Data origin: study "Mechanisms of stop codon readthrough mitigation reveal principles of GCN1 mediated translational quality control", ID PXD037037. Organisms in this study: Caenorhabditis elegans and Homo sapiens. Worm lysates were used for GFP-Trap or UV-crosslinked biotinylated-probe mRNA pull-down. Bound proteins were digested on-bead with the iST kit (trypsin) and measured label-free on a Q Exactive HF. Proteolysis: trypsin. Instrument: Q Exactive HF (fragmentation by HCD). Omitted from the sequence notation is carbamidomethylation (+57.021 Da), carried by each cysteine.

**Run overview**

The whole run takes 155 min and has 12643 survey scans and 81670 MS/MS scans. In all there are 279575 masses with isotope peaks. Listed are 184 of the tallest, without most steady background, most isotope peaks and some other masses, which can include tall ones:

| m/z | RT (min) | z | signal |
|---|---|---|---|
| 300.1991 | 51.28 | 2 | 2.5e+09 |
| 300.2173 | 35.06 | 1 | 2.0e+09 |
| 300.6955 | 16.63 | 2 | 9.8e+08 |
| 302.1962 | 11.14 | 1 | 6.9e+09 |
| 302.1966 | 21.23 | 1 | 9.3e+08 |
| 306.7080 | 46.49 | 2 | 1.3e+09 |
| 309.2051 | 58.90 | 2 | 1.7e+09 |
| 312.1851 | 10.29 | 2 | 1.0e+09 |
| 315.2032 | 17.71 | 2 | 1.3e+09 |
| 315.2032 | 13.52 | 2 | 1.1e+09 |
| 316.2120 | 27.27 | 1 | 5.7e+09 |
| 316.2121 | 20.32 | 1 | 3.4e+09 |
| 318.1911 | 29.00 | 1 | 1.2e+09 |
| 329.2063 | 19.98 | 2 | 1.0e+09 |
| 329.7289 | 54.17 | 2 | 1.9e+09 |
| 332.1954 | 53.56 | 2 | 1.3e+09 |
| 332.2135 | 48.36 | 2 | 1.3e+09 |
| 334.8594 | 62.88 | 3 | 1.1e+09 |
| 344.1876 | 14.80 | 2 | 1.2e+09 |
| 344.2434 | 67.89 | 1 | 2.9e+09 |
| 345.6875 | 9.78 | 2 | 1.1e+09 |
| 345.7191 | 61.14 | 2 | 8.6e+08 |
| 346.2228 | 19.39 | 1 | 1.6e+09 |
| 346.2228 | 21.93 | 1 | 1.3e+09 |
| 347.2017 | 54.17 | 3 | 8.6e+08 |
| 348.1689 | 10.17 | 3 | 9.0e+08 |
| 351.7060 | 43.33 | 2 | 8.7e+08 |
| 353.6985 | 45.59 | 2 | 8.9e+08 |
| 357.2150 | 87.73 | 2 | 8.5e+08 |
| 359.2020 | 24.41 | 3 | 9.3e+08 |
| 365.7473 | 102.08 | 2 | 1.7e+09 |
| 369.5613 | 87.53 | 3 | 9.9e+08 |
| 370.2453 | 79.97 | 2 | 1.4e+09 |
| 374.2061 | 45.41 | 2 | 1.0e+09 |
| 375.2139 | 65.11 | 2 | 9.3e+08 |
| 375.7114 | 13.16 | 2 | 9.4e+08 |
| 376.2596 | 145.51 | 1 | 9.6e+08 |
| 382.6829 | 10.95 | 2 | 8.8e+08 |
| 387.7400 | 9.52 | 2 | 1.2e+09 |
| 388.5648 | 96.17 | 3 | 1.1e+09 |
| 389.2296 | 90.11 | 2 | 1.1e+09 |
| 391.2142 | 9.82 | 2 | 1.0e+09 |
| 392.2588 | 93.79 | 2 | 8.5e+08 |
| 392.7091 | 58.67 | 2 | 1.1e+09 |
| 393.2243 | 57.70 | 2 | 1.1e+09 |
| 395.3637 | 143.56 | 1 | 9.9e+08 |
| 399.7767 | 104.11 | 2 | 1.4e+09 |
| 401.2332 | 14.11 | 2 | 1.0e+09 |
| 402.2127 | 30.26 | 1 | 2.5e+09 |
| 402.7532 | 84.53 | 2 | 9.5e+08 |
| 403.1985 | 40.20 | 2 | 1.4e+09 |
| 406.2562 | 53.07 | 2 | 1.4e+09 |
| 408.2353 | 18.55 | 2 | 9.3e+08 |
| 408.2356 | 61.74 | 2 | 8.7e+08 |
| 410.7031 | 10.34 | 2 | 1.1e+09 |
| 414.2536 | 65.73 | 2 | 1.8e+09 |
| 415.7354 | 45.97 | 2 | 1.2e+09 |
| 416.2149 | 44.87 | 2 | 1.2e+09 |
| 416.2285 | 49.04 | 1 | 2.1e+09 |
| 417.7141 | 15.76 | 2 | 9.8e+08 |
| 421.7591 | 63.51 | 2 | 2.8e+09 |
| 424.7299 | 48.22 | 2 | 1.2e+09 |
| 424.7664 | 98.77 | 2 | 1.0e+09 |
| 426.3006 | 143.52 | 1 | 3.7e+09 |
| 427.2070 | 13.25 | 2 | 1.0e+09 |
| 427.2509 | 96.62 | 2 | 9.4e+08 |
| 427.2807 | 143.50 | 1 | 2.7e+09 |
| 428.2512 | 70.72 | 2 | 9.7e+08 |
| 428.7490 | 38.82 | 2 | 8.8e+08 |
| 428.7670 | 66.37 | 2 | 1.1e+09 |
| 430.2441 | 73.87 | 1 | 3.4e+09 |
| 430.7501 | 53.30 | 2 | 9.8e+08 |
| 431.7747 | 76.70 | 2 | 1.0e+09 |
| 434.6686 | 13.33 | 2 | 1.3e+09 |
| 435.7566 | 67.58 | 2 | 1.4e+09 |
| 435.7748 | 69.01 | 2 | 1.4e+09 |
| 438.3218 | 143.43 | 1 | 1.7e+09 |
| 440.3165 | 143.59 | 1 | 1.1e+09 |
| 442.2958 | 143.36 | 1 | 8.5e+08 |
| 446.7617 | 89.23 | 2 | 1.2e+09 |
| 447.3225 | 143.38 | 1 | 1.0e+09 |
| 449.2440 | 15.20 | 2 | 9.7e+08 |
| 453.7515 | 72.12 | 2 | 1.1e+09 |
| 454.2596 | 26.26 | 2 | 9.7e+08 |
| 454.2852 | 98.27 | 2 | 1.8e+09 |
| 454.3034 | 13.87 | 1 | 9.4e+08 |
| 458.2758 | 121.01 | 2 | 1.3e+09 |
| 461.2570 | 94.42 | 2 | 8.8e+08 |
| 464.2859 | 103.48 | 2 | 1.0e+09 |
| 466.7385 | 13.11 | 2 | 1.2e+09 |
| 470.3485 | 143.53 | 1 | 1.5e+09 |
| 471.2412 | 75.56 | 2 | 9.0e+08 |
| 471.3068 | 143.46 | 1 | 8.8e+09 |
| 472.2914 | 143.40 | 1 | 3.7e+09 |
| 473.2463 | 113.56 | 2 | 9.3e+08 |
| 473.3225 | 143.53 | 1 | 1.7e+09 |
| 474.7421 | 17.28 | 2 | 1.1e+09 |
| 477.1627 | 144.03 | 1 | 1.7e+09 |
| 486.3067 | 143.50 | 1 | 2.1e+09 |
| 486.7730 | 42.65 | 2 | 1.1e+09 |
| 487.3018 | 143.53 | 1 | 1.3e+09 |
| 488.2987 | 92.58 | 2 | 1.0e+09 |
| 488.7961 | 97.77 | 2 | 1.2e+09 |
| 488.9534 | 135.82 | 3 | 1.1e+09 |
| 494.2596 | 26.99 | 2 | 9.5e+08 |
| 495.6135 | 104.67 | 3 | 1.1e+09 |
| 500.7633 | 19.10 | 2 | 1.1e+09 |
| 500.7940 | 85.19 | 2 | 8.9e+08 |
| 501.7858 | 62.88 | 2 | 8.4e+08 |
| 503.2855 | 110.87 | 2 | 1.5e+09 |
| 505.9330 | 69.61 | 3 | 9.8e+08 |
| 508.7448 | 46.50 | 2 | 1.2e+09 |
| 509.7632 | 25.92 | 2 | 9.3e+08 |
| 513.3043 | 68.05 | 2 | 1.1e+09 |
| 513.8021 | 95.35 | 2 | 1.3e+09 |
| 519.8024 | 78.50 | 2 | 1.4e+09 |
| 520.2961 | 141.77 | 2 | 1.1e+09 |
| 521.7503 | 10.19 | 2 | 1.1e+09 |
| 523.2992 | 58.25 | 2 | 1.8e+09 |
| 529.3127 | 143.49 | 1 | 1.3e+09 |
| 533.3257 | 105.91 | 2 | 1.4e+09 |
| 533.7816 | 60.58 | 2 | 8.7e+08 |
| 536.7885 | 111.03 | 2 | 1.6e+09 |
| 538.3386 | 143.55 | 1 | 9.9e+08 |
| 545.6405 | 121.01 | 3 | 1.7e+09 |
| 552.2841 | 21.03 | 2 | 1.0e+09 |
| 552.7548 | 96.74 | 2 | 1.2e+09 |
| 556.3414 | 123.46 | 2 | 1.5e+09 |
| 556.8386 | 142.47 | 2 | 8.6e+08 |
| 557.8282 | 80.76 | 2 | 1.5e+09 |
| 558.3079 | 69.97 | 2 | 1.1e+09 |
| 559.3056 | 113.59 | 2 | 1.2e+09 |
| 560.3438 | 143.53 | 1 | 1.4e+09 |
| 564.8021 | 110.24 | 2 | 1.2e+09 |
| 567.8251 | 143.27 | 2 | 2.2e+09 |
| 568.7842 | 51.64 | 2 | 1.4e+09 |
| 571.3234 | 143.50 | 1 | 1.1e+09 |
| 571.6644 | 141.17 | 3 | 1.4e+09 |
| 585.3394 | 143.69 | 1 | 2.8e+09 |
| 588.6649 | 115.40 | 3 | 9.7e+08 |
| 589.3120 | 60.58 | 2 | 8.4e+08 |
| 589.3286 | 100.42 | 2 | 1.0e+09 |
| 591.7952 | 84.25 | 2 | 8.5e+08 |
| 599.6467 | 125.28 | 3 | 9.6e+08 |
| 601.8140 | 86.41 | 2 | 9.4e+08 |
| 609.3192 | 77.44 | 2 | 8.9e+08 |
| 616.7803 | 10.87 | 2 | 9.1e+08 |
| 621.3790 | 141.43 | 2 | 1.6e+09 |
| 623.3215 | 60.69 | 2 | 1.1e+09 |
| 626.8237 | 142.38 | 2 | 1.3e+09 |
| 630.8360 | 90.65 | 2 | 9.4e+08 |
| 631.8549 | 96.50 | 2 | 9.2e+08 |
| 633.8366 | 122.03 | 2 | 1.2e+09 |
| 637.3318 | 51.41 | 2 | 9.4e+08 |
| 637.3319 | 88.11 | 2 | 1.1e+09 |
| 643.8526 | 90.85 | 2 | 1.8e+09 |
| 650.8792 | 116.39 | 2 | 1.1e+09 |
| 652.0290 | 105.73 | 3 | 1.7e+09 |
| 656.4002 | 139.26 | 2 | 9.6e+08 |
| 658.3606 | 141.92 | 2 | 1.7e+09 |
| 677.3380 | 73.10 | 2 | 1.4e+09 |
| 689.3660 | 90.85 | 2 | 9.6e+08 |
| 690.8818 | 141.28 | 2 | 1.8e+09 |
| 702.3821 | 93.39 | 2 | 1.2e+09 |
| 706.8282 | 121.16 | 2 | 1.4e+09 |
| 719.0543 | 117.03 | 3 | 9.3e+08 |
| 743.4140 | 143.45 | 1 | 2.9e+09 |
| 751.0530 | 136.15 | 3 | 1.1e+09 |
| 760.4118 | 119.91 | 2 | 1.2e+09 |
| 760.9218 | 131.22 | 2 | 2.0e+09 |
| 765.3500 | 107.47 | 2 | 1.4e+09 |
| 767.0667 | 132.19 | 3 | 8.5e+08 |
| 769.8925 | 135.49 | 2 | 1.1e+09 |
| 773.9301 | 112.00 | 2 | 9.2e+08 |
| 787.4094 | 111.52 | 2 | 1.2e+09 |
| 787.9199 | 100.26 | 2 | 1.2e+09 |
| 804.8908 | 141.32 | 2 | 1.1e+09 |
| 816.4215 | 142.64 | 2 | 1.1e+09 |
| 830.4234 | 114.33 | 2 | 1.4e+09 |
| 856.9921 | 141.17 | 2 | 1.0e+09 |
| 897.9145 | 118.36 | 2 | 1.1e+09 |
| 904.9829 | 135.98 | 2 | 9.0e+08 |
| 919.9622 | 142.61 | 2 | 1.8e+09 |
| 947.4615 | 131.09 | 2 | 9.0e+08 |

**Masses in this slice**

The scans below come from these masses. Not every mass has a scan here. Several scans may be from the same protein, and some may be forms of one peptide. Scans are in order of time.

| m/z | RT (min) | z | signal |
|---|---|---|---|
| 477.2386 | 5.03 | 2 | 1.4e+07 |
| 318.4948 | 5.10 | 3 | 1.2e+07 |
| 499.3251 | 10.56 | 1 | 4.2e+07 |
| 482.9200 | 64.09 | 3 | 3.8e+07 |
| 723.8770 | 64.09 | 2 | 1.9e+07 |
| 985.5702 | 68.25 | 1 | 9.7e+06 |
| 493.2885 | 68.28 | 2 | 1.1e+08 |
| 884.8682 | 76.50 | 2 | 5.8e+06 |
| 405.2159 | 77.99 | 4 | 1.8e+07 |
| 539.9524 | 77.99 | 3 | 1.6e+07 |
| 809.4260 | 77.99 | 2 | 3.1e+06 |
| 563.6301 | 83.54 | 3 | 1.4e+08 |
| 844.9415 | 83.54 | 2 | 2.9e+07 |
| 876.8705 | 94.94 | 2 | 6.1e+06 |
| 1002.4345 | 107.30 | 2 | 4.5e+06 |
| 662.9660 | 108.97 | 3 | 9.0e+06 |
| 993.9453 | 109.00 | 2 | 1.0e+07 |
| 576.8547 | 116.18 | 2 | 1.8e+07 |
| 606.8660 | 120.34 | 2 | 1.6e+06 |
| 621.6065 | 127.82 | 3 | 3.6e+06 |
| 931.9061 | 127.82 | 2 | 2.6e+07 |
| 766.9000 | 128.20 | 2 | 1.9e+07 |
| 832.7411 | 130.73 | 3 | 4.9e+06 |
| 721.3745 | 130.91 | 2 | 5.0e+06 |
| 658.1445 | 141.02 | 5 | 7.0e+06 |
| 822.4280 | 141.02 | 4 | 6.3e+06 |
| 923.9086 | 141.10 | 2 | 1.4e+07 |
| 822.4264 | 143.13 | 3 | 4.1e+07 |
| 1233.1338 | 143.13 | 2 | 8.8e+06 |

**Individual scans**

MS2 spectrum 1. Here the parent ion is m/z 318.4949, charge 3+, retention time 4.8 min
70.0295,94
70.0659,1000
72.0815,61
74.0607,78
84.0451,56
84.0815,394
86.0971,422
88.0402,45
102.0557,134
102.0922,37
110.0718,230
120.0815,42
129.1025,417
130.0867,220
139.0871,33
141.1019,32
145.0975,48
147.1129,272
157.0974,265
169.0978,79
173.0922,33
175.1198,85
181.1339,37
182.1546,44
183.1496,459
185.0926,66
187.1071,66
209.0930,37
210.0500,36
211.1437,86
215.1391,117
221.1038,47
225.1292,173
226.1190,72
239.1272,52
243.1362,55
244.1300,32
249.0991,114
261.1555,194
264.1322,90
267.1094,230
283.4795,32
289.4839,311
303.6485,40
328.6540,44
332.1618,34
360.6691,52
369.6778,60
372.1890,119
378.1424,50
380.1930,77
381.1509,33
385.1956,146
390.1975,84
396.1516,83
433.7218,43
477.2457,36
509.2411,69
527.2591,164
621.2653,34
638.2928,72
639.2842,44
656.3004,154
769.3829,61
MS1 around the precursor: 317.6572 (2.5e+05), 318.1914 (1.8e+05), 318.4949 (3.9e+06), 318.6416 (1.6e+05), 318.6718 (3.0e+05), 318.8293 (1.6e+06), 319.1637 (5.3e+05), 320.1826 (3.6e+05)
ID: SPIEHENK (99%)
Labelled peaks:
70.0659  imm. P
74.0607  y1²⁺
84.0451  imm. E-H2O
84.0815  imm. K-NH3
86.0971  imm. L/I
102.0557  imm. E
110.0718  imm. H
129.1025  y1-H2O
130.0867  y1-NH3
147.1129  y1
157.0974  a2
183.1496  int PI-CO
185.0926  b2
211.1437  int PI
215.1391  int IE-CO
243.1362  int IE
244.1300  y2-NH3
249.0991  int EH-H2O
261.1555  y2
264.1322  y4²⁺
267.1094  int EH
289.4839  y7³⁺
328.6540  y5²⁺
372.1890  y3-H2O
378.1424  int EHE-H2O
380.1930  int IEH
381.1509  int HEN
385.1956  y6²⁺
390.1975  y3
396.1516  int EHE
433.7218  y7²⁺
477.2457  int PIEH
527.2591  y4
638.2928  y5-H2O
656.3004  y5
769.3829  y6

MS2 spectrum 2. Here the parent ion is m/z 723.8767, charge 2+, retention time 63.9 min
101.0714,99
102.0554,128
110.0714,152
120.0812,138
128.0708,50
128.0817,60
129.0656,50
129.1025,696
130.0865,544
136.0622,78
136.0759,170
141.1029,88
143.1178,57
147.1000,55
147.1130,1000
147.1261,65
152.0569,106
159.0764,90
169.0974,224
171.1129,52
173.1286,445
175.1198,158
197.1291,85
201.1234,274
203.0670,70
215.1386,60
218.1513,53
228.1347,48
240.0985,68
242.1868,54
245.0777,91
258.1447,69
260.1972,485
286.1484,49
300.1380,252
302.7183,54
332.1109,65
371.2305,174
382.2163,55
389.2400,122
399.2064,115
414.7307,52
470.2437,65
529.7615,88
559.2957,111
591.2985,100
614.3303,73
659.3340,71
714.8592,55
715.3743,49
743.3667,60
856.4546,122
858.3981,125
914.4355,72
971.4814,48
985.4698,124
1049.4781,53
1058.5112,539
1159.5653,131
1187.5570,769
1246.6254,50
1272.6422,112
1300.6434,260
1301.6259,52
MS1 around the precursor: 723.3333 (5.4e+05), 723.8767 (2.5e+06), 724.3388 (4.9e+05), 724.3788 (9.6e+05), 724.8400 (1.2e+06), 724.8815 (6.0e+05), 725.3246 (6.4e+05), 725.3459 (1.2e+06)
ID: SLEQRELSDELK (99%)
Labelled peaks:
101.0714  imm. Q
102.0554  imm. E
129.1025  y1-H2O
130.0865  y1-NH3
147.1130  y1
173.1286  a2
201.1234  b2
203.0670  int SD
242.1868  y2-H2O
245.0777  int DE
260.1972  y2
332.1109  int SDE
371.2305  y3-H2O
389.2400  y3
529.7615  b9²⁺
559.2957  y9²⁺
591.2985  y5
614.3303  b5
715.3743  a6
743.3667  b6
856.4546  b7
1058.5112  b9
1159.5653  a10
1187.5570  b10
1246.6254  y10
1272.6422  a11
1300.6434  b11

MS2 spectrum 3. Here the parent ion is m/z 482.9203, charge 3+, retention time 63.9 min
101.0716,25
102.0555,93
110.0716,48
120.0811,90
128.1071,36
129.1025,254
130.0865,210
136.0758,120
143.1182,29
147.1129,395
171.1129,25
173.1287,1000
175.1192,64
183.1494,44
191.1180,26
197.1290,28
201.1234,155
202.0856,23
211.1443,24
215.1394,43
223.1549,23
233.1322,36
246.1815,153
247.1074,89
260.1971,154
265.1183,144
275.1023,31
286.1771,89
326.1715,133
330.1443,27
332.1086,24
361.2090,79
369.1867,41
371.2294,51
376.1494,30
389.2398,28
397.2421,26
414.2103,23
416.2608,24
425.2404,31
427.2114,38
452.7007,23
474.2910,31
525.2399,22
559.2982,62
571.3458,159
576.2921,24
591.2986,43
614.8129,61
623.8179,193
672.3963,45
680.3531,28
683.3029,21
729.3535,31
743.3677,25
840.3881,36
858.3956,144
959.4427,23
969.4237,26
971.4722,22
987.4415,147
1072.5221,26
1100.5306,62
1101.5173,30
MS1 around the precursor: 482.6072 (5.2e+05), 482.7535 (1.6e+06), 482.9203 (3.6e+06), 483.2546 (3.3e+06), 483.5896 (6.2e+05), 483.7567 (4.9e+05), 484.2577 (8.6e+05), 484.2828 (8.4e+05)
Same neutral mass as scan 2, at another charge and at about the same time. Shared peaks include scan 2's b2, b6, y1, y2, y3, y5 and y9²⁺.
ID: SLEQRELSDELK (99%)
Labelled peaks:
101.0716  imm. Q
102.0555  imm. E
129.1025  y1-H2O
130.0865  y1-NH3
147.1129  y1
173.1287  a2
201.1234  b2
260.1971  y2
332.1086  int SDE
371.2294  y3-H2O
389.2398  y3
414.2103  int EQR
559.2982  y9²⁺
591.2986  y5
614.8129  y10-H2O²⁺
623.8179  y10²⁺
680.3531  y11²⁺
743.3677  b6

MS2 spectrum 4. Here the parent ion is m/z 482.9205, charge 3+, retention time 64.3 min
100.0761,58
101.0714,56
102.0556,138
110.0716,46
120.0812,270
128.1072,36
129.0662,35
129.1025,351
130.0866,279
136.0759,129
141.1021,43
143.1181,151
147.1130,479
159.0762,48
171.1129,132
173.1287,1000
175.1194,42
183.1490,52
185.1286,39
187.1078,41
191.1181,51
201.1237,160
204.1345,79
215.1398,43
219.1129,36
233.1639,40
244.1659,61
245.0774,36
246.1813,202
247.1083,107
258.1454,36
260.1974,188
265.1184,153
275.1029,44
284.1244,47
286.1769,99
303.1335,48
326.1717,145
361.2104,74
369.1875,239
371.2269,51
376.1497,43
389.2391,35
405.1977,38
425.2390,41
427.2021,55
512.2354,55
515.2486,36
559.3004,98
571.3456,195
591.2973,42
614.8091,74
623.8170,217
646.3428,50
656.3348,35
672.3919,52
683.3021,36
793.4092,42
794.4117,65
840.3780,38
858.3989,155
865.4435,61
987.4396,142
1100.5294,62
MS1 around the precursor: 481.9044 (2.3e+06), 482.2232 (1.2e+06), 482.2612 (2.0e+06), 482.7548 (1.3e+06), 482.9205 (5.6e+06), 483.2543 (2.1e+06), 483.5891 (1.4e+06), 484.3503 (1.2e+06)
The same precursor as scan 3 and at about the same time. Shared peaks include scan 3's b2, y1, y2, y3, y5, y9²⁺ and y10²⁺.
ID: SLEQRELSDELK (99%)
Labelled peaks:
101.0714  imm. Q
102.0556  imm. E
129.1025  y1-H2O
130.0866  y1-NH3
147.1130  y1
173.1287  a2
201.1237  b2
260.1974  y2
371.2269  y3-H2O
389.2391  y3
559.3004  y9²⁺
591.2973  y5
614.8091  y10-H2O²⁺
623.8170  y10²⁺

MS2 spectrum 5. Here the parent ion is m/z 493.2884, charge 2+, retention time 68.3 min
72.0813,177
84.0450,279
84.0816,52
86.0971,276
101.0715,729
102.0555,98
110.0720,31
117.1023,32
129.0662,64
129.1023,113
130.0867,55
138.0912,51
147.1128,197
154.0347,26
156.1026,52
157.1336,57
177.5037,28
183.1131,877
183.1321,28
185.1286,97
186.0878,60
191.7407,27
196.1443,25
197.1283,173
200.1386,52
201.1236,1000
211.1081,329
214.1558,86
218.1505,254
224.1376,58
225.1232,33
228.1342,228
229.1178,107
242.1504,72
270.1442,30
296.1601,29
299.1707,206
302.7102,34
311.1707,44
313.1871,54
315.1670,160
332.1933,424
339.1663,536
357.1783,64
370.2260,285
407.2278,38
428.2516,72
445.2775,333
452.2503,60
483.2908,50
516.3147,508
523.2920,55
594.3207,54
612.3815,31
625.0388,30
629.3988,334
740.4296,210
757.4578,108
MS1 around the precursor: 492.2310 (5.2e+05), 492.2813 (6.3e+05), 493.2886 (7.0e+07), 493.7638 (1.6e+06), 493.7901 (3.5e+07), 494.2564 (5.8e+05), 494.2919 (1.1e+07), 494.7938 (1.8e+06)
ID: EVQLALNAK (99%)
Labelled peaks:
72.0813  imm. V
84.0450  imm. E-H2O
84.0816  imm. K-NH3
86.0971  imm. L/I
101.0715  imm. Q
102.0555  a1
129.1023  y1-H2O
130.0867  y1-NH3
147.1128  y1
157.1336  int LA-CO
185.1286  int LA
186.0878  int NA
200.1386  y2-H2O
201.1236  a2
211.1081  b2-H2O
214.1558  int QL-CO
218.1505  y2
228.1342  int VQ
229.1178  b2
242.1504  int QL
299.1707  int ALN
313.1871  int QLA
315.1670  y3-NH3
332.1933  y3
339.1663  b3-H2O
357.1783  b3
428.2516  y4-NH3
445.2775  y4
452.2503  b4-H2O
516.3147  y5
523.2920  b5-H2O
629.3988  y6
740.4296  y7-NH3
757.4578  y7

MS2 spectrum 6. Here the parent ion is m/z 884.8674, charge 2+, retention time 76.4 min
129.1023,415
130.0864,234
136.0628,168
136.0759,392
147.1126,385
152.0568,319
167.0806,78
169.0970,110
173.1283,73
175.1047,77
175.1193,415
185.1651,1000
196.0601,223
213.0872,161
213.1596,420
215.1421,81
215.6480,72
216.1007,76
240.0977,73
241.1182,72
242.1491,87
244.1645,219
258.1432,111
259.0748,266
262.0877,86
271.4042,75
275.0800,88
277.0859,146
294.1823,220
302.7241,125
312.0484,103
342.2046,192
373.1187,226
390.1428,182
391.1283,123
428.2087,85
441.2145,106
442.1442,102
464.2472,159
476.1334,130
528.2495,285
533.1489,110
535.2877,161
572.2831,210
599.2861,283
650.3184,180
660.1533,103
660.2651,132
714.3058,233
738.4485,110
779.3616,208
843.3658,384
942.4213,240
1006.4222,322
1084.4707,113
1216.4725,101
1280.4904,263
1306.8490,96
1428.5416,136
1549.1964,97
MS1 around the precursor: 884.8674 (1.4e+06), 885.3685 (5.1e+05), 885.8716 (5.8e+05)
ID: LVEM[Oxidation]NCYEDASM[Oxidation]FK (99%)
Labelled peaks:
129.1023  y1-H2O
130.0864  y1-NH3
136.0759  imm. Y
147.1126  y1
185.1651  a2
213.1596  b2
259.0748  int EM[Oxidation]-H2O
262.0877  int M[Oxidation]N
275.0800  int NC
277.0859  int EM[Oxidation]
294.1823  y2
342.2046  b3
373.1187  int EM[Oxidation]N-H2O
391.1283  int EM[Oxidation]N
441.2145  y3
464.2472  y4-CH4SO
528.2495  y4
535.2877  y5-CH4SO
599.2861  y5
650.3184  y6-CH4SO
714.3058  y6
779.3616  y7-CH4SO
843.3658  y7
942.4213  y8-CH4SO
1006.4222  y8
1280.4904  y10

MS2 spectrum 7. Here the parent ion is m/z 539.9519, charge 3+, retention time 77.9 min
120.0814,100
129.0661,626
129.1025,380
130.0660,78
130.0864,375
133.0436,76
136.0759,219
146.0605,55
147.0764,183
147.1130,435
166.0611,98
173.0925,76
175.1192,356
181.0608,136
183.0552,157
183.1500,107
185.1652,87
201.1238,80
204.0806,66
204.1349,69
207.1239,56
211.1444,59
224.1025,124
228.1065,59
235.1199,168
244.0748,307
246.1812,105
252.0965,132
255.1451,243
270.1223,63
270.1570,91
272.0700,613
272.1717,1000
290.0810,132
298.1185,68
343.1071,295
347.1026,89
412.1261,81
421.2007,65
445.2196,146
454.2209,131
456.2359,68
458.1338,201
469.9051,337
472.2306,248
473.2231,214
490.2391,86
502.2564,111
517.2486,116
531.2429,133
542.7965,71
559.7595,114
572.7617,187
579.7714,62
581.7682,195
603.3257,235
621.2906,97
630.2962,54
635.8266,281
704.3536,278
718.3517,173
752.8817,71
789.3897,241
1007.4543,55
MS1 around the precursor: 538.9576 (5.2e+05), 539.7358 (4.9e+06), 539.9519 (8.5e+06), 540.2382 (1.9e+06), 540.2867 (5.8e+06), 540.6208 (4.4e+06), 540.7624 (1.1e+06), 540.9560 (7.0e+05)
ID: LPHGEVRFDGYTVK (90%)
Labelled peaks:
120.0814  imm. F
129.1025  y1-H2O
130.0864  y1-NH3
136.0759  imm. Y
147.1130  y1
183.1500  a2
211.1444  b2
246.1812  y2
469.9051  y12³⁺
502.2564  y13³⁺
542.7965  y9²⁺
635.8266  y11²⁺
704.3536  y12²⁺
752.8817  y13²⁺

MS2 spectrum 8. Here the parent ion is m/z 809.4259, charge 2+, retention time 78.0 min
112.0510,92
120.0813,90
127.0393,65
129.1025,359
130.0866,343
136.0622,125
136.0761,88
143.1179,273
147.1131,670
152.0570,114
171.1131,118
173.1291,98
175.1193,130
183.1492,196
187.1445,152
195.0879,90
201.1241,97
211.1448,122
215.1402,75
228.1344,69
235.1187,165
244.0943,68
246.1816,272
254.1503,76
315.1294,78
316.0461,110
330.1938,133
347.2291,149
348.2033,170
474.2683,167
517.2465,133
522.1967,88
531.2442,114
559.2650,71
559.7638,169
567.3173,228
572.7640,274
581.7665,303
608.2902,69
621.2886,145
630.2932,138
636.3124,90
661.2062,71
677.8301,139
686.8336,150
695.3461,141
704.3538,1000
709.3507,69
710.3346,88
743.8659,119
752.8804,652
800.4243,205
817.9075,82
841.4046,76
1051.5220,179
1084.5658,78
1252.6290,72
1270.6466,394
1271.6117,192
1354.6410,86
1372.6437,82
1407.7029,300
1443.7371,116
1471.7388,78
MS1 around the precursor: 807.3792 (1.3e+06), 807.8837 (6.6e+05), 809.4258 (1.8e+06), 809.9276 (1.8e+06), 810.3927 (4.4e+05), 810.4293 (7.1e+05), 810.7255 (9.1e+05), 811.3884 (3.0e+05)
Same neutral mass as scan 7, in a different charge state and at about the same time. Recurring here: scan 7's b2, y1, y2, y12²⁺ and y13²⁺.
ID: LPHGEVRFDGYTVK (99%)
Labelled peaks:
120.0813  imm. F
129.1025  y1-H2O
130.0866  y1-NH3
136.0761  imm. Y
147.1131  y1
173.1291  int TV-CO
183.1492  a2
195.0879  int HG
201.1241  int TV
211.1448  b2
235.1187  int PH
246.1816  y2
330.1938  b3-H2O
347.2291  y3
348.2033  b3
567.3173  y5
636.3124  b11²⁺
677.8301  b12-H2O²⁺
686.8336  b12²⁺
695.3461  y12-H2O²⁺
704.3538  y12²⁺
743.8659  y13-H2O²⁺
752.8804  y13²⁺
800.4243  precursor-H2O²⁺
1051.5220  b9
1084.5658  y9
1252.6290  y11-H2O
1270.6466  y11
1271.6117  b11
1354.6410  b12-H2O
1407.7029  y12
1443.7371  a13
1471.7388  b13

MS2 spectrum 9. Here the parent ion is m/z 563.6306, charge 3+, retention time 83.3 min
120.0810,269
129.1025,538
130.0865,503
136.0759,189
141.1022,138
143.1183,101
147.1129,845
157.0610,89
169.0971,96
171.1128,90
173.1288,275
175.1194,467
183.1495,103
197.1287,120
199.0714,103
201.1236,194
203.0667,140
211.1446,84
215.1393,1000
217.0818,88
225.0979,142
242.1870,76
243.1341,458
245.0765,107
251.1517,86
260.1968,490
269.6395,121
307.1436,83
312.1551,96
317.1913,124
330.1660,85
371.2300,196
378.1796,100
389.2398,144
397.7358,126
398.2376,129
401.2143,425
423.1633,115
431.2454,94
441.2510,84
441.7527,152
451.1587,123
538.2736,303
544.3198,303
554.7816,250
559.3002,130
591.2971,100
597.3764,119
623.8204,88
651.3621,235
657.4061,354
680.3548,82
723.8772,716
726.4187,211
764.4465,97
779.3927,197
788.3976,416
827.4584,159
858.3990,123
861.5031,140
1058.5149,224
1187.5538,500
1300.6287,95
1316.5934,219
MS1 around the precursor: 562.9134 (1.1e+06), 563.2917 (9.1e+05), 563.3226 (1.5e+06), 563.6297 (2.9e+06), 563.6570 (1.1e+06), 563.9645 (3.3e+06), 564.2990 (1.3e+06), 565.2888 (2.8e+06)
Relative to scan 4, this peptide measures about 242.13 Da heavier. Recurring here: scan 4's y1, y2, y3, y5, y9²⁺ and y10²⁺.
ID: IESLEQRELSDELK (99%)
Labelled peaks:
129.1025  y1-H2O
130.0865  y1-NH3
147.1129  y1
173.1288  int SL-CO
199.0714  int ES-H2O
201.1236  int SL
203.0667  int SD
215.1393  a2
217.0818  int ES
242.1870  y2-H2O
243.1341  b2
245.0765  int DE
260.1968  y2
312.1551  b3-H2O
330.1660  b3
371.2300  y3-H2O
389.2398  y3
559.3002  y9²⁺
591.2971  y5
623.8204  y10²⁺
680.3548  y11²⁺
723.8772  y12²⁺
779.3927  y13-H2O²⁺
788.3976  y13²⁺
1300.6287  b11

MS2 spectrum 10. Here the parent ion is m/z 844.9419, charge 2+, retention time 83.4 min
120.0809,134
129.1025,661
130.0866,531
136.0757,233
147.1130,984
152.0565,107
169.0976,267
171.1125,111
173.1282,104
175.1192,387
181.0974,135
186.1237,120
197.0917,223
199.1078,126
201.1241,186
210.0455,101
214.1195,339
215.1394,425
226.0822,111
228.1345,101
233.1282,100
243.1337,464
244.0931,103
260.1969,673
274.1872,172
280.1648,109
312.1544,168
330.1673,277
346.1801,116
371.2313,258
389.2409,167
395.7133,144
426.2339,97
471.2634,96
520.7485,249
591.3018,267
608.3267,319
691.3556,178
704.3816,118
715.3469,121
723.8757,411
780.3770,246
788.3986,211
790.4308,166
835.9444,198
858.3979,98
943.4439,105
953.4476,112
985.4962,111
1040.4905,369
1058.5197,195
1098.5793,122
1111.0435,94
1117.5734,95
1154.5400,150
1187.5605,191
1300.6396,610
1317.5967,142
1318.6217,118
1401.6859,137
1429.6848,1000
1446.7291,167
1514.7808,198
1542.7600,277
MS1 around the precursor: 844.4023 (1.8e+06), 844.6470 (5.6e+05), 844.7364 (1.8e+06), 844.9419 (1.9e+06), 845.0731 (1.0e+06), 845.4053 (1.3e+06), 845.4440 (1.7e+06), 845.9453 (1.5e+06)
The same neutral mass as scan 9, in a different charge state and at about the same time. The peaks in common include scan 9's b3, b11, y1, y2, y3, y5, y12²⁺ and y13²⁺.
ID: IESLEQRELSDELK (98%)
Labelled peaks:
129.1025  y1-H2O
130.0866  y1-NH3
147.1130  y1
173.1282  int SL-CO
201.1241  int SL
215.1394  a2
243.1337  b2
260.1969  y2
312.1544  b3-H2O
330.1673  b3
371.2313  y3-H2O
389.2409  y3
591.3018  y5
704.3816  y6
715.3469  b12²⁺
723.8757  y12²⁺
788.3986  y13²⁺
835.9444  precursor-H2O²⁺
985.4962  b8
1098.5793  b9
1117.5734  y9
1300.6396  b11
1401.6859  a12
1429.6848  b12
1446.7291  y12
1514.7808  a13
1542.7600  b13

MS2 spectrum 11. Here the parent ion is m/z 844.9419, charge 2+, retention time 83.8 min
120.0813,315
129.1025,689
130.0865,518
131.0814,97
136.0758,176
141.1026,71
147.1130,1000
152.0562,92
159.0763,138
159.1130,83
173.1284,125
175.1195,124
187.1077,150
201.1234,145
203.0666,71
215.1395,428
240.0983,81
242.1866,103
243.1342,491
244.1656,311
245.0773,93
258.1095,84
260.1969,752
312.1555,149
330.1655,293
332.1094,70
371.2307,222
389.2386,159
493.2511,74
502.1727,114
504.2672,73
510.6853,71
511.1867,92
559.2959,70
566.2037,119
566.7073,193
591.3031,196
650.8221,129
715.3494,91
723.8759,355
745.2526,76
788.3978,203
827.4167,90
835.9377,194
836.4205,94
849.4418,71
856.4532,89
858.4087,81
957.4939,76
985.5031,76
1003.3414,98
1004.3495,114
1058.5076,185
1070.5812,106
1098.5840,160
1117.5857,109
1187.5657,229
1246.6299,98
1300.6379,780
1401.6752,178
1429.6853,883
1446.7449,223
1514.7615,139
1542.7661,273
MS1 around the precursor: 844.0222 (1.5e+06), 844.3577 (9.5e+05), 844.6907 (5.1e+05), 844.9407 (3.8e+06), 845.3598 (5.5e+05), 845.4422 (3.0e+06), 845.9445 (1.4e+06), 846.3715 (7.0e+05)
The same precursor as scan 10 and at about the same time. Recurring here: scan 10's y1, y2, y3, y5, y9, y12, y12²⁺ and y13²⁺.
ID: IESLEQRELSDELK (99%)
Labelled peaks:
129.1025  y1-H2O
130.0865  y1-NH3
147.1130  y1
173.1284  int SL-CO
201.1234  int SL
203.0666  int SD
215.1395  a2
240.0983  int EQ-H2O
242.1866  y2-H2O
243.1342  b2
245.0773  int DE
258.1095  int EQ
260.1969  y2
312.1555  b3-H2O
330.1655  b3
332.1094  int SDE
371.2307  y3-H2O
389.2386  y3
493.2511  b8²⁺
504.2672  y4
559.2959  y9²⁺
591.3031  y5
650.8221  b11²⁺
715.3494  b12²⁺
723.8759  y12²⁺
788.3978  y13²⁺
835.9377  precursor-H2O²⁺
836.4205  precursor-NH3²⁺
856.4532  b7
985.5031  b8
1070.5812  a9
1098.5840  b9
1117.5857  y9
1246.6299  y10
1300.6379  b11
1429.6853  b12
1446.7449  y12
1514.7615  a13
1542.7661  b13

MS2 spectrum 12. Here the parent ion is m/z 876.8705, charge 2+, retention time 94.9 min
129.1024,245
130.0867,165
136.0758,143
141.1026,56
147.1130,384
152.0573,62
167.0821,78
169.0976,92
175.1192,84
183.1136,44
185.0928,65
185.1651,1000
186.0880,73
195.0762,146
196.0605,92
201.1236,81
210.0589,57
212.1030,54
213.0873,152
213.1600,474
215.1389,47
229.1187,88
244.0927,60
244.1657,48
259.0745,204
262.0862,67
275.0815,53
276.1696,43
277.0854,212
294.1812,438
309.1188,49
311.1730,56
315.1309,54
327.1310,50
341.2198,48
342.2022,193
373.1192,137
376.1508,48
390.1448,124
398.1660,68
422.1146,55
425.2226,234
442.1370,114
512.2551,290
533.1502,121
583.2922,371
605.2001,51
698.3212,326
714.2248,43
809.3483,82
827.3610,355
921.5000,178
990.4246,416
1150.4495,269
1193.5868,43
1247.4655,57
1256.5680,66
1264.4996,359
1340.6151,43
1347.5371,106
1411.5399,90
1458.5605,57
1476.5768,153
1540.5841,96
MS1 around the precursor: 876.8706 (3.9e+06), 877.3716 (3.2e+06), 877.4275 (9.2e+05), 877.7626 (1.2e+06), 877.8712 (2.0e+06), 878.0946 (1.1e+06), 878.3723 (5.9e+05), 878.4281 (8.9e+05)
Against scan 6, this peptide measures about 15.99 Da lighter. The peaks in common include that scan's b2, b3, y1 and y2. Moved by the same mass: scan 6's y3 to 425.2226, y4 to 512.2551, y5 to 583.2922, y6 to 698.3212, y7 to 827.3610.
ID: LVEM[Oxidation]NCYEDASMFK (99%)
Labelled peaks:
129.1024  y1-H2O
130.0867  y1-NH3
136.0758  imm. Y
147.1130  y1
185.1651  a2
201.1236  int VE-CO
213.1600  b2
229.1187  int VE
259.0745  int EM[Oxidation]-H2O
262.0862  int M[Oxidation]N
275.0815  int NC
276.1696  y2-H2O
277.0854  int EM[Oxidation]
294.1812  y2
342.2022  b3
422.1146  int M[Oxidation]NC
425.2226  y3
512.2551  y4
583.2922  y5
698.3212  y6
809.3483  y7-H2O
827.3610  y7
990.4246  y8
1150.4495  y9
1247.4655  y10-NH3
1264.4996  y10
1347.5371  y11-CH4SO
1411.5399  y11
1476.5768  y12-CH4SO
1540.5841  y12

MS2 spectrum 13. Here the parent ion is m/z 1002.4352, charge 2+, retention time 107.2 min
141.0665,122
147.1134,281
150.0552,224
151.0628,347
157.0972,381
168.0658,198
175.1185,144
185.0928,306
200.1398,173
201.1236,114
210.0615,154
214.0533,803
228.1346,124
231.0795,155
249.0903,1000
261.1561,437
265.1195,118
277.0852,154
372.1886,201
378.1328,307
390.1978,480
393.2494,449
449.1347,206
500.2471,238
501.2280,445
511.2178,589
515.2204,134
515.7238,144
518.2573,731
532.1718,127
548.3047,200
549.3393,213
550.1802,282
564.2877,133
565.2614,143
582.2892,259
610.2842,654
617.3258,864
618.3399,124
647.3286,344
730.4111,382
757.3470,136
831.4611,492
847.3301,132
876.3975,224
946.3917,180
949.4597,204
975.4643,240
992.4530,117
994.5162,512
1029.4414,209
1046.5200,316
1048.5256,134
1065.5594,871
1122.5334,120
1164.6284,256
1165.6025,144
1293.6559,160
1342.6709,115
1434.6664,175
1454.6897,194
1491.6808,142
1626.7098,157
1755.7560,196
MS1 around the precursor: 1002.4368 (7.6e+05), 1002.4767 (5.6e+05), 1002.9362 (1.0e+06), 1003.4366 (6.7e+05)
ID: no reliable match

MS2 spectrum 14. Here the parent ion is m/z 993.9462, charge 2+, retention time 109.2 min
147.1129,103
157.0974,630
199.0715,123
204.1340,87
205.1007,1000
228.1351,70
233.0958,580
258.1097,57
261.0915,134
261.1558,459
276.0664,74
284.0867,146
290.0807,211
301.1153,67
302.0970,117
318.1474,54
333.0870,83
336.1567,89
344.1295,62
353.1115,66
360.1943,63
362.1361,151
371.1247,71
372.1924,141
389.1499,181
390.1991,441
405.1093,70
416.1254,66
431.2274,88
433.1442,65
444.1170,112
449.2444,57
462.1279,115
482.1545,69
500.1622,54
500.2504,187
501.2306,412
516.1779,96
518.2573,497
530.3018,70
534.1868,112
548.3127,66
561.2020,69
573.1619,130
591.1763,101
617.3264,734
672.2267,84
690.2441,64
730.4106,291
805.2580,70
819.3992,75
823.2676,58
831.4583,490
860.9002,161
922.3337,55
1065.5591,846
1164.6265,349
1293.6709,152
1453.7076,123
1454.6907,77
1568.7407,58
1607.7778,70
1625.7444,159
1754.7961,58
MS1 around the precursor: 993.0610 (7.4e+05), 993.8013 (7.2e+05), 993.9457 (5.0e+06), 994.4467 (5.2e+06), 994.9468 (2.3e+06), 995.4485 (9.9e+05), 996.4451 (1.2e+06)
ID: TMEGDCEVAYTIVQEGGK (99%)
Labelled peaks:
147.1129  y1
204.1340  y2
205.1007  a2
228.1351  int VQ
233.0958  b2
258.1097  int QE
261.0915  int ME
261.1558  y3
276.0664  int DC
284.0867  int EGD-H2O
290.0807  int CE
302.0970  int EGD
318.1474  int AYT-H2O
333.0870  int GDC
336.1567  int AYT
344.1295  b3-H2O
362.1361  b3
372.1924  y4-H2O
389.1499  int CEV
390.1991  y4
405.1093  int DCE
462.1279  int EGDC
500.2504  y5-H2O
501.2306  y5-NH3
516.1779  b5-H2O
518.2573  y5
534.1868  b5
617.3264  y6
730.4106  y7
805.2580  b7-H2O
823.2676  b7
831.4583  y8
922.3337  b8
1065.5591  y10
1164.6265  y11
1293.6709  y12
1453.7076  y13
1568.7407  y14
1625.7444  y15
1754.7961  y16

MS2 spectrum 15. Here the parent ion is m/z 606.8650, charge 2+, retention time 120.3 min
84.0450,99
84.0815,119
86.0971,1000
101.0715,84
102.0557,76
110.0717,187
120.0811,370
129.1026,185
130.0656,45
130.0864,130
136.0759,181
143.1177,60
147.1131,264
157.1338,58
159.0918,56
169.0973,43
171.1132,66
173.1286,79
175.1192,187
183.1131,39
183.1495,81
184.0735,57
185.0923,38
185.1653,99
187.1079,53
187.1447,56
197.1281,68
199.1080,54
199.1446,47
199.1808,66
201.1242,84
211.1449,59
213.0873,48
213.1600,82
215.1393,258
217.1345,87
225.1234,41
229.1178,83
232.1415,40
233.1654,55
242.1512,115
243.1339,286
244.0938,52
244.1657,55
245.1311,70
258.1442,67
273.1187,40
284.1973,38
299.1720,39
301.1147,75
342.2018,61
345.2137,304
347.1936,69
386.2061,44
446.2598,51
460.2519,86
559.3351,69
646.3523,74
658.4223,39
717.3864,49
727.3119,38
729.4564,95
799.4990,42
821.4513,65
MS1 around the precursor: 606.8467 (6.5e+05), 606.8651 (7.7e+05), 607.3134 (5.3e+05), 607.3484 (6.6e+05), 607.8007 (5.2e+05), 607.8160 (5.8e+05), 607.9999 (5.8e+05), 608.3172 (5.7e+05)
ID: IELQAVLVAEK (99%)
Labelled peaks:
84.0450  imm. E-H2O
84.0815  imm. K-NH3
86.0971  imm. L/I
101.0715  imm. Q
102.0557  imm. E
129.1026  y1-H2O
130.0864  y1-NH3
147.1131  y1
215.1393  a2
225.1234  b2-H2O
243.1339  b2
258.1442  y2-H2O
284.1973  int AVL
299.1720  int QAV
347.1936  y3
446.2598  y4
559.3351  y5
658.4223  y6
729.4564  y7
Likely interfering peptide: SITAHPTLPLAASVGIDR (3+, m/z 607.01): y1 175.1192, b2 201.1242, y4 460.2519, y6 646.3523, y7 717.3864, b8 821.4513

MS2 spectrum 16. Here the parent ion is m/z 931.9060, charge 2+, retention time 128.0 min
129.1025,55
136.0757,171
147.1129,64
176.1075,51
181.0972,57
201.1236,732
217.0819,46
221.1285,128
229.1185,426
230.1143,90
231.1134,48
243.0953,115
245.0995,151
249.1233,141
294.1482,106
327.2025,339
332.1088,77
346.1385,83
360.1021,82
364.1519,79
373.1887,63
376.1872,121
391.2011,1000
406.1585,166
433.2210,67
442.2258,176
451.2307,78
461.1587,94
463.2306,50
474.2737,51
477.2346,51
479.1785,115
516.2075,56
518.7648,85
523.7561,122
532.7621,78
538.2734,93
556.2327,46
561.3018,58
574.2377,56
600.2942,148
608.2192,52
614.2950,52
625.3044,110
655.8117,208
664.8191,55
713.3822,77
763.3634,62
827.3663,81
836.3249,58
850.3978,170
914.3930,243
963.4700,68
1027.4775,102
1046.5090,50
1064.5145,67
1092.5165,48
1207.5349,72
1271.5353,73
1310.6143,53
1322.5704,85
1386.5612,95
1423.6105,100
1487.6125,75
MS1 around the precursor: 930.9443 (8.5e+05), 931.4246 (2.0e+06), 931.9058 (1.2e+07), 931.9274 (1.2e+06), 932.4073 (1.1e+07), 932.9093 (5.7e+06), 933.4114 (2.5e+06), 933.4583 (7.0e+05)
ID: DIFTDDELSSDSFPM[Oxidation]K (99%)
Labelled peaks:
129.1025  y1-H2O
147.1129  y1
201.1236  a2
217.0819  int TD
221.1285  int FT-CO
229.1185  b2
231.1134  int FT-H2O
249.1233  int FT
294.1482  y2
327.2025  y3-CH4SO
332.1088  int TDD
346.1385  int FTD-H2O
360.1021  int DDE
364.1519  int FTD
373.1887  y3-H2O
376.1872  b3
391.2011  y3
474.2737  y4-CH4SO
477.2346  b4
479.1785  int FTDD
538.2734  y4
561.3018  y5-CH4SO
625.3044  y5
763.3634  y7-CH4SO
827.3663  y7
836.3249  b7
850.3978  y8-CH4SO
914.3930  y8
1027.4775  y9
1092.5165  y10-CH4SO
1271.5353  y11
1322.5704  y12-CH4SO
1487.6125  y13

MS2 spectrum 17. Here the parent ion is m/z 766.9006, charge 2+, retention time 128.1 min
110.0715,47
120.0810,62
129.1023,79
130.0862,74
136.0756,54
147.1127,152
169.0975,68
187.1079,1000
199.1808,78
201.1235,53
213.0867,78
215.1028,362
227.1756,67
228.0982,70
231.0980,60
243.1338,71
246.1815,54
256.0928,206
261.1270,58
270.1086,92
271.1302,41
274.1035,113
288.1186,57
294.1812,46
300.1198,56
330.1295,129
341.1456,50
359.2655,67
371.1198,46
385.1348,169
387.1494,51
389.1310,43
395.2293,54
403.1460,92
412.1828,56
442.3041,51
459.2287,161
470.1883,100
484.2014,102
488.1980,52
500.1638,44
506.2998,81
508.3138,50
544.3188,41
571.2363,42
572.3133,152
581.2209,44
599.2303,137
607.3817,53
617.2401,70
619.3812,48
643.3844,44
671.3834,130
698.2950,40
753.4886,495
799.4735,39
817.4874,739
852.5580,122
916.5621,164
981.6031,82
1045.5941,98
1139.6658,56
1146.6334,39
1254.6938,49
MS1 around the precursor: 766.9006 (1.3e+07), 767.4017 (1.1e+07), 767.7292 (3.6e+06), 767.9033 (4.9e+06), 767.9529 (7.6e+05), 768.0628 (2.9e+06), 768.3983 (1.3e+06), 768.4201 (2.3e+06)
ID: DVDGTEVPTLM[Oxidation]LVK (99%)
Labelled peaks:
129.1023  y1-H2O
130.0862  y1-NH3
147.1127  y1
187.1079  a2
213.0867  int TE-H2O
215.1028  b2
231.0980  int TE
246.1815  y2
256.0928  int DGT-H2O
261.1270  int LM[Oxidation]
270.1086  int GTE-H2O
274.1035  int DGT
288.1186  int GTE
330.1295  b3
359.2655  y3
387.1494  b4
403.1460  int DGTE
442.3041  y4-CH4SO
459.2287  int PTLM[Oxidation]
470.1883  b5-H2O
488.1980  b5
506.2998  y4
572.3133  int PTLM[Oxidation]L
599.2303  b6-H2O
617.2401  b6
619.3812  y5
671.3834  int PTLM[Oxidation]LV
698.2950  b7-H2O
753.4886  y7-CH4SO
799.4735  y7-H2O
817.4874  y7
852.5580  y8-CH4SO
916.5621  y8
981.6031  y9-CH4SO
1045.5941  y9
1139.6658  y11-CH4SO
1146.6334  y10
1254.6938  y12-CH4SO

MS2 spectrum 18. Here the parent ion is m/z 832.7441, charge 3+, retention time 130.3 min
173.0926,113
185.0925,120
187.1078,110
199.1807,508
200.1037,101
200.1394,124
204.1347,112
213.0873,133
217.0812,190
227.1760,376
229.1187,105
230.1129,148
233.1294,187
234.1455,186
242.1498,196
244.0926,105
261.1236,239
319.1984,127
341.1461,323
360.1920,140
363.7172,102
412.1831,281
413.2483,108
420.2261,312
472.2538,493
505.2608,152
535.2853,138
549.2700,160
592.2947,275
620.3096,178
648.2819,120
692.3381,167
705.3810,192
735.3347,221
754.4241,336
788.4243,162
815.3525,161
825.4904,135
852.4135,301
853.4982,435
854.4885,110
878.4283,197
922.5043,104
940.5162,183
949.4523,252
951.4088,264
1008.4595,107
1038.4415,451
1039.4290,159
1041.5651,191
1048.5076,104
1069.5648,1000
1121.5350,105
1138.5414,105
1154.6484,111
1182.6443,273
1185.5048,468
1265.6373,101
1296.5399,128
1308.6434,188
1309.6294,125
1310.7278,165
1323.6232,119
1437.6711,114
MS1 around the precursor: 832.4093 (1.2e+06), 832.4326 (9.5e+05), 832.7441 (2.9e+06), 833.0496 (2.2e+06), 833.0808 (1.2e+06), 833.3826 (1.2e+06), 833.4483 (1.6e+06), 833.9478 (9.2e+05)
ID: AQIRN[Deamidated]GLVSEIQFSSEDAEWSK via the M+1 peak (90%)
Labelled peaks:
200.1037  b2
234.1455  y2
420.2261  y3
535.2853  b10²⁺
549.2700  y4
620.3096  y5
648.2819  y11-H2O²⁺
735.3347  y6
754.4241  b7
853.4982  b8
922.5043  b9-H2O
940.5162  b9
951.4088  y8
1038.4415  y9
1069.5648  b10
1182.6443  b11
1185.5048  y10
1296.5399  y11-NH3
1310.7278  b12

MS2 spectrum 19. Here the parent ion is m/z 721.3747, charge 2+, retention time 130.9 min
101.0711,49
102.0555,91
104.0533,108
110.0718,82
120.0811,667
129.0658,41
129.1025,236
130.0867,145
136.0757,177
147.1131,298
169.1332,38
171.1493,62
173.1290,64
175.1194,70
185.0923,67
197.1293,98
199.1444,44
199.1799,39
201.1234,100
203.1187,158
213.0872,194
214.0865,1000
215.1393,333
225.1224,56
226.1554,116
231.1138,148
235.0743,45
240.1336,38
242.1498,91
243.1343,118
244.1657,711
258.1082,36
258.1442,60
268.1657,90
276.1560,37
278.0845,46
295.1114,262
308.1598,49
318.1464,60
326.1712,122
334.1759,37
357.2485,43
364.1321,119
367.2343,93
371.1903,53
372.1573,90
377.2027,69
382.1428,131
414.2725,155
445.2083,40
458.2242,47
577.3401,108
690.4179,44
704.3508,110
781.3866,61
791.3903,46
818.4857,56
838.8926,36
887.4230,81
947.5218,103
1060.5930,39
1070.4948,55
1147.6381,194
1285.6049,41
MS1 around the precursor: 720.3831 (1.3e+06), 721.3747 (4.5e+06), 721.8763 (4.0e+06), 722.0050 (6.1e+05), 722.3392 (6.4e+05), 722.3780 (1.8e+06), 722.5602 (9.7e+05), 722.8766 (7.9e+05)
ID: FM[Oxidation]SLEQLYGLPK (99%)
Labelled peaks:
101.0711  imm. Q
102.0555  imm. E
104.0533  imm. M
120.0811  imm. F
129.1025  y1-H2O
130.0867  y1-NH3
136.0757  imm. Y
147.1131  y1
173.1290  int SL-CO
201.1234  int SL
215.1393  int LE-CO
225.1224  int LE-H2O
226.1554  y2-H2O
231.1138  b2-CH4SO
235.0743  int M[Oxidation]S
242.1498  int QL
243.1343  int LE
244.1657  y2
258.1082  int EQ
268.1657  int GLP
295.1114  b2
318.1464  b3-CH4SO
334.1759  int LYG
357.2485  y3
364.1321  b3-H2O
371.1903  int LEQ
382.1428  b3
414.2725  y4
458.2242  int SLEQ
577.3401  y5
690.4179  y6
818.4857  y7
947.5218  y8
1060.5930  y9
1147.6381  y10

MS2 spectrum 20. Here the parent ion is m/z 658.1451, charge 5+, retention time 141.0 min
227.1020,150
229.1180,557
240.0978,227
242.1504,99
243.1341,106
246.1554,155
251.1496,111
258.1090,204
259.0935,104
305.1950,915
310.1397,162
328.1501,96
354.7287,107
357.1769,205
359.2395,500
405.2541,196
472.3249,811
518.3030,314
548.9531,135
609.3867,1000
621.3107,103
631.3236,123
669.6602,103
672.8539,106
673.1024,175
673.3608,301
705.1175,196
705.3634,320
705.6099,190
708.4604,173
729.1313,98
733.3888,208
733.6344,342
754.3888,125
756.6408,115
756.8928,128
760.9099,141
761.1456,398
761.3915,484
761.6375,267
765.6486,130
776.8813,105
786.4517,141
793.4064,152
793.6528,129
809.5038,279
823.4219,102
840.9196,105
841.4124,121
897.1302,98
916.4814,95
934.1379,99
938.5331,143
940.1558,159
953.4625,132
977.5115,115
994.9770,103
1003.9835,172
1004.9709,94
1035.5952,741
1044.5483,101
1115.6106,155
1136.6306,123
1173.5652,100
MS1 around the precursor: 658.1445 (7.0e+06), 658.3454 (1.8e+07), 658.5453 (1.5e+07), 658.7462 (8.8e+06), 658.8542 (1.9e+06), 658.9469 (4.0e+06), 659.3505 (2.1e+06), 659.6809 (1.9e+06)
ID: VEQLEEIFRQIQEHEQNTPETVHLIAR (98%)
Labelled peaks:
227.1020  int PE
229.1180  b2
240.0978  int EQ-H2O
242.1504  int QL
243.1341  int LE
246.1554  y2
251.1496  int HL
258.1090  int EQ
259.0935  int EE
305.1950  y5²⁺
310.1397  int TPE-H2O
328.1501  int TPE
354.7287  y6²⁺
357.1769  b3
359.2395  y3
405.2541  y7²⁺
472.3249  y4
518.3030  y9²⁺
548.9531  y14³⁺
609.3867  y5
708.4604  y6
754.3888  y13²⁺
809.5038  y7
823.4219  b7-H2O
938.5331  y8
977.5115  y24³⁺
1035.5952  y9
1136.6306  y10

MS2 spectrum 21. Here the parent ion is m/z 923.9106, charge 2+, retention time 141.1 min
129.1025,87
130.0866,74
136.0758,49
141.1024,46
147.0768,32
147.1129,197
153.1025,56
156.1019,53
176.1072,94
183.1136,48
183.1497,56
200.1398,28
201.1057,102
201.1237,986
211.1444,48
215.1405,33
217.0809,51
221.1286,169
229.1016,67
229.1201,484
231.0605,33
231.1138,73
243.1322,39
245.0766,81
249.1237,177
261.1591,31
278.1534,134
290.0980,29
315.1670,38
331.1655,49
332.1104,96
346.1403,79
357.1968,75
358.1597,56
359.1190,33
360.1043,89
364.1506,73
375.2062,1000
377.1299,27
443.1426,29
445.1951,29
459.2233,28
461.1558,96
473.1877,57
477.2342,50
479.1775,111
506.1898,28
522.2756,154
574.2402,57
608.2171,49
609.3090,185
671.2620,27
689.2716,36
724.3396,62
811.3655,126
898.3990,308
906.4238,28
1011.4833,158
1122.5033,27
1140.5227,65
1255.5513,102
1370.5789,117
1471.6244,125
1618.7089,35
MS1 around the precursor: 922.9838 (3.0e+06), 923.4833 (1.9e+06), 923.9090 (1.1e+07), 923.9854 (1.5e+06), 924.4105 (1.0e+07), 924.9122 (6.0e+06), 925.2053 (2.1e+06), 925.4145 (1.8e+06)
Relative to scan 16, the neutral mass is about 15.99 Da lighter. The peaks in common include scan 16's b2, b4 and y1. Shifted by that mass: that scan's y2 to 278.1534, y3 to 375.2062, y4 to 522.2756, y5 to 609.3090, y7 to 811.3655.
ID: DIFTDDELSSDSFPMK (99%)
Labelled peaks:
129.1025  y1-H2O
130.0866  y1-NH3
147.1129  y1
201.1057  int PM-CO
201.1237  a2
215.1405  int EL-CO
217.0809  int TD
221.1286  int FT-CO
229.1016  int PM
229.1201  b2
231.0605  int DD
231.1138  int FT-H2O
243.1322  int EL
245.0766  int DE
249.1237  int FT
261.1591  int IF
278.1534  y2
290.0980  int SSD
332.1104  int TDD
346.1403  int FTD-H2O
357.1968  y3-H2O
358.1597  int DEL
360.1043  int DDE
364.1506  int FTD
375.2062  y3
377.1299  int SSDS
445.1951  int DELS
459.2233  b4-H2O
473.1877  int DDEL
477.2342  b4
479.1775  int FTDD
522.2756  y4
609.3090  y5
689.2716  b6-H2O
724.3396  y6
811.3655  y7
898.3990  y8
1011.4833  y9
1140.5227  y10
1255.5513  y11
1370.5789  y12
1471.6244  y13
1618.7089  y14

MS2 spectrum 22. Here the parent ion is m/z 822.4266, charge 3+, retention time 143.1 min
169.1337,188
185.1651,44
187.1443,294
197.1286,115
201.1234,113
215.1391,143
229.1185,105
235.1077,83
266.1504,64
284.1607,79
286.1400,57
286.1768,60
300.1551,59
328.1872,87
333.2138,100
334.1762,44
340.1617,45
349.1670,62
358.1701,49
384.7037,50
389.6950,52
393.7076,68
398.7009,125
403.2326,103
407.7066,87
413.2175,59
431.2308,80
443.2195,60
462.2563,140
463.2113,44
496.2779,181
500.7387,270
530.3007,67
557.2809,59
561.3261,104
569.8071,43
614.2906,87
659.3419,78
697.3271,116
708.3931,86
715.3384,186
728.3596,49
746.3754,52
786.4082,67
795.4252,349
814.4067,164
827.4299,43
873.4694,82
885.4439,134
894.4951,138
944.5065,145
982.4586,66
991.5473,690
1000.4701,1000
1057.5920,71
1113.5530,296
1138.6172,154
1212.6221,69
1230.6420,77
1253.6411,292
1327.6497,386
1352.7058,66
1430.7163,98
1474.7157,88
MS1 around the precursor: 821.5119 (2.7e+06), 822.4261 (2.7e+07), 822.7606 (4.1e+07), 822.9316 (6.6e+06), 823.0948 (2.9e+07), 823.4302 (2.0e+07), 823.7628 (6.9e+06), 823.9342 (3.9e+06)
ID: EAREQTVADLVDFPVSFVESVK (99%)
Labelled peaks:
169.1337  int PV-CO
197.1286  int PV
201.1234  int TV
229.1185  int DL
235.1077  b4-NH3²⁺
266.1504  int PVS-H2O
284.1607  int PVS
286.1400  int VAD
300.1551  int ADL
328.1872  int DLV
333.2138  y3
334.1762  int VSF
340.1617  b3-NH3
349.1670  b6-H2O²⁺
358.1701  b6²⁺
398.7009  b7-H2O²⁺
407.7066  b7²⁺
431.2308  int FPVS
462.2563  y4
496.2779  y9²⁺
500.7387  b9²⁺
530.3007  int PVSFV
557.2809  b10²⁺
561.3261  y5
569.8071  y10²⁺
614.2906  b5
659.3419  int PVSFVE
697.3271  b6-H2O
708.3931  y6
715.3384  b6
786.4082  a7
795.4252  y7
814.4067  b7
885.4439  b8
894.4951  y8
982.4586  b9-H2O
991.5473  y9
1000.4701  b9
1113.5530  b10
1138.6172  y10
1212.6221  b11
1253.6411  y11
1327.6497  b12
1352.7058  y12
1474.7157  b13

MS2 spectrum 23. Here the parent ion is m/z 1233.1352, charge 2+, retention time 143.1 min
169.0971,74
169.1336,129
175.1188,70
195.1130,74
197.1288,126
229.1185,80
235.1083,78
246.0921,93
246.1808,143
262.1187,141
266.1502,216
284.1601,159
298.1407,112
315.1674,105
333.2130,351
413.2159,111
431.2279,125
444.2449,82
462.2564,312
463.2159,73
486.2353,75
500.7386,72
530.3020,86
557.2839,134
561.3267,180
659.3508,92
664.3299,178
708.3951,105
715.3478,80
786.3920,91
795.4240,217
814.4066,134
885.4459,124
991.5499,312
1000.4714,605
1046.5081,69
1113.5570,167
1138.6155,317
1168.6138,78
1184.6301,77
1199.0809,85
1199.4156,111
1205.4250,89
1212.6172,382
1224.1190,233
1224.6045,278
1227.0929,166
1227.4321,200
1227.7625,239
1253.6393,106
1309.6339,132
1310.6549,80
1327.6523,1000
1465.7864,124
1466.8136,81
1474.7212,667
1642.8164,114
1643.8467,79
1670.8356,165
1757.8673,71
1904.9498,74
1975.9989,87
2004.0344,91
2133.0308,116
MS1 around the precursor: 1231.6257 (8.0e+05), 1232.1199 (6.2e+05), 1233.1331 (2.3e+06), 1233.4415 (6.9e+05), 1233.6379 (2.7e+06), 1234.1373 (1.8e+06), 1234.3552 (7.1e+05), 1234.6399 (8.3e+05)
The same neutral mass as scan 22, in a different charge state and at about the same time. Recurring here: that scan's y3, y4, y5, y6, y7, y9, y10 and y11.
ID: EAREQTVADLVDFPVSFVESVK (99%)
Labelled peaks:
169.1336  int PV-CO
197.1288  int PV
229.1185  int DL
235.1083  int SF
246.1808  y2
266.1502  int PVS-H2O
284.1601  int PVS
333.2130  y3
431.2279  int FPVS
444.2449  y4-H2O
462.2564  y4
486.2353  b4
530.3020  int PVSFV
561.3267  y5
664.3299  b12²⁺
708.3951  y6
786.3920  b14²⁺
795.4240  y7
814.4066  b7
885.4459  b8
991.5499  y9
1000.4714  b9
1113.5570  b10
1138.6155  y10
1168.6138  y21²⁺
1184.6301  a11
1212.6172  b11
1224.1190  precursor-H2O²⁺
1253.6393  y11
1309.6339  b12-H2O
1327.6523  b12
1465.7864  y13
1474.7212  b13
1670.8356  b15
1757.8673  b16
1904.9498  b17

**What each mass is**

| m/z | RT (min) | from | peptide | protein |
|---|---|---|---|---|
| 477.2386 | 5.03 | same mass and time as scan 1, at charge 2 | SPIEHENK | vit-4 |
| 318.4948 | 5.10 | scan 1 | SPIEHENK | vit-4 |
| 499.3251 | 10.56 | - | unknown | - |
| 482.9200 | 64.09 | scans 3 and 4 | SLEQRELSDELK | vit-4 (or a close relative) |
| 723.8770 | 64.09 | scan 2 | SLEQRELSDELK | vit-4 (or a close relative) |
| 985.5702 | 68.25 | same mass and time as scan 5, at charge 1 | EVQLALNAK | vit-4 (or a close relative) |
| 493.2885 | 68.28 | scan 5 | EVQLALNAK | vit-4 (or a close relative) |
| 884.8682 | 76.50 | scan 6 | LVEM[Oxidation]NCYEDASM[Oxidation]FK | tct-1 |
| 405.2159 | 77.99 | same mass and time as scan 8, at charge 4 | LPHGEVRFDGYTVK | vit-4 (or a close relative) |
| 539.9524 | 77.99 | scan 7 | LPHGEVRFDGYTVK | vit-4 (or a close relative) |
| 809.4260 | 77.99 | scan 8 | LPHGEVRFDGYTVK | vit-4 (or a close relative) |
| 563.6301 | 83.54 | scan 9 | IESLEQRELSDELK | vit-4 |
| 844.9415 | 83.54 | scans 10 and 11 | IESLEQRELSDELK | vit-4 |
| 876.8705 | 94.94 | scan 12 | LVEM[Oxidation]NCYEDASMFK | tct-1 |
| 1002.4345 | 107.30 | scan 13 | unknown | - |
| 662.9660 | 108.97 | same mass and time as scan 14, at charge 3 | TMEGDCEVAYTIVQEGGK | vit-4 |
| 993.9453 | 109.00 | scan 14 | TMEGDCEVAYTIVQEGGK | vit-4 |
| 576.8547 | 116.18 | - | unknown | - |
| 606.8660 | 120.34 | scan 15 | IELQAVLVAEK | lotr-1 |
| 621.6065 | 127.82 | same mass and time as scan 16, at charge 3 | DIFTDDELSSDSFPM[Oxidation]K | tct-1 |
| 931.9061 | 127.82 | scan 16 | DIFTDDELSSDSFPM[Oxidation]K | tct-1 |
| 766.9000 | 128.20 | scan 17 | DVDGTEVPTLM[Oxidation]LVK | tct-1 |
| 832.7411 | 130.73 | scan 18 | AQIRN[Deamidated]GLVSEIQFSSEDAEWSK via the M+1 peak | vit-4 (or a close relative) |
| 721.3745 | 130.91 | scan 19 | FM[Oxidation]SLEQLYGLPK | 2O16 |
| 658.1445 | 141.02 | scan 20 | VEQLEEIFRQIQEHEQNTPETVHLIAR | vit-4 |
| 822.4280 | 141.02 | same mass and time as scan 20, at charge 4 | VEQLEEIFRQIQEHEQNTPETVHLIAR | vit-4 |
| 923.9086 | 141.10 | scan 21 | DIFTDDELSSDSFPMK | tct-1 |
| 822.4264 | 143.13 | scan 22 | EAREQTVADLVDFPVSFVESVK | vit-4 (or a close relative) |
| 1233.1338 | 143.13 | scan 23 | EAREQTVADLVDFPVSFVESVK | vit-4 (or a close relative) |

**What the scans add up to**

- Scans 1, 2, 3, 4, 5, 7, 8, 9, 10, 11, 14, 18, 20, 22 and 23: 9 peptides of Vitellogenin-4 (vit-4, P18947). These scans cover residues 91-104, 113-134, 177-194, 330-356, 1114-1121, 1150-1158, 1409-1422 and 1574-1595 of its 1603 residues. 5 of the peptides could also come from a close relative.
- Scans 6, 12, 16, 17 and 21: 3 peptides of Translationally-controlled tumor protein homolog (tct-1, Q93573). These scans cover residues 6-21, 76-89 and 160-173 of its 181 residues.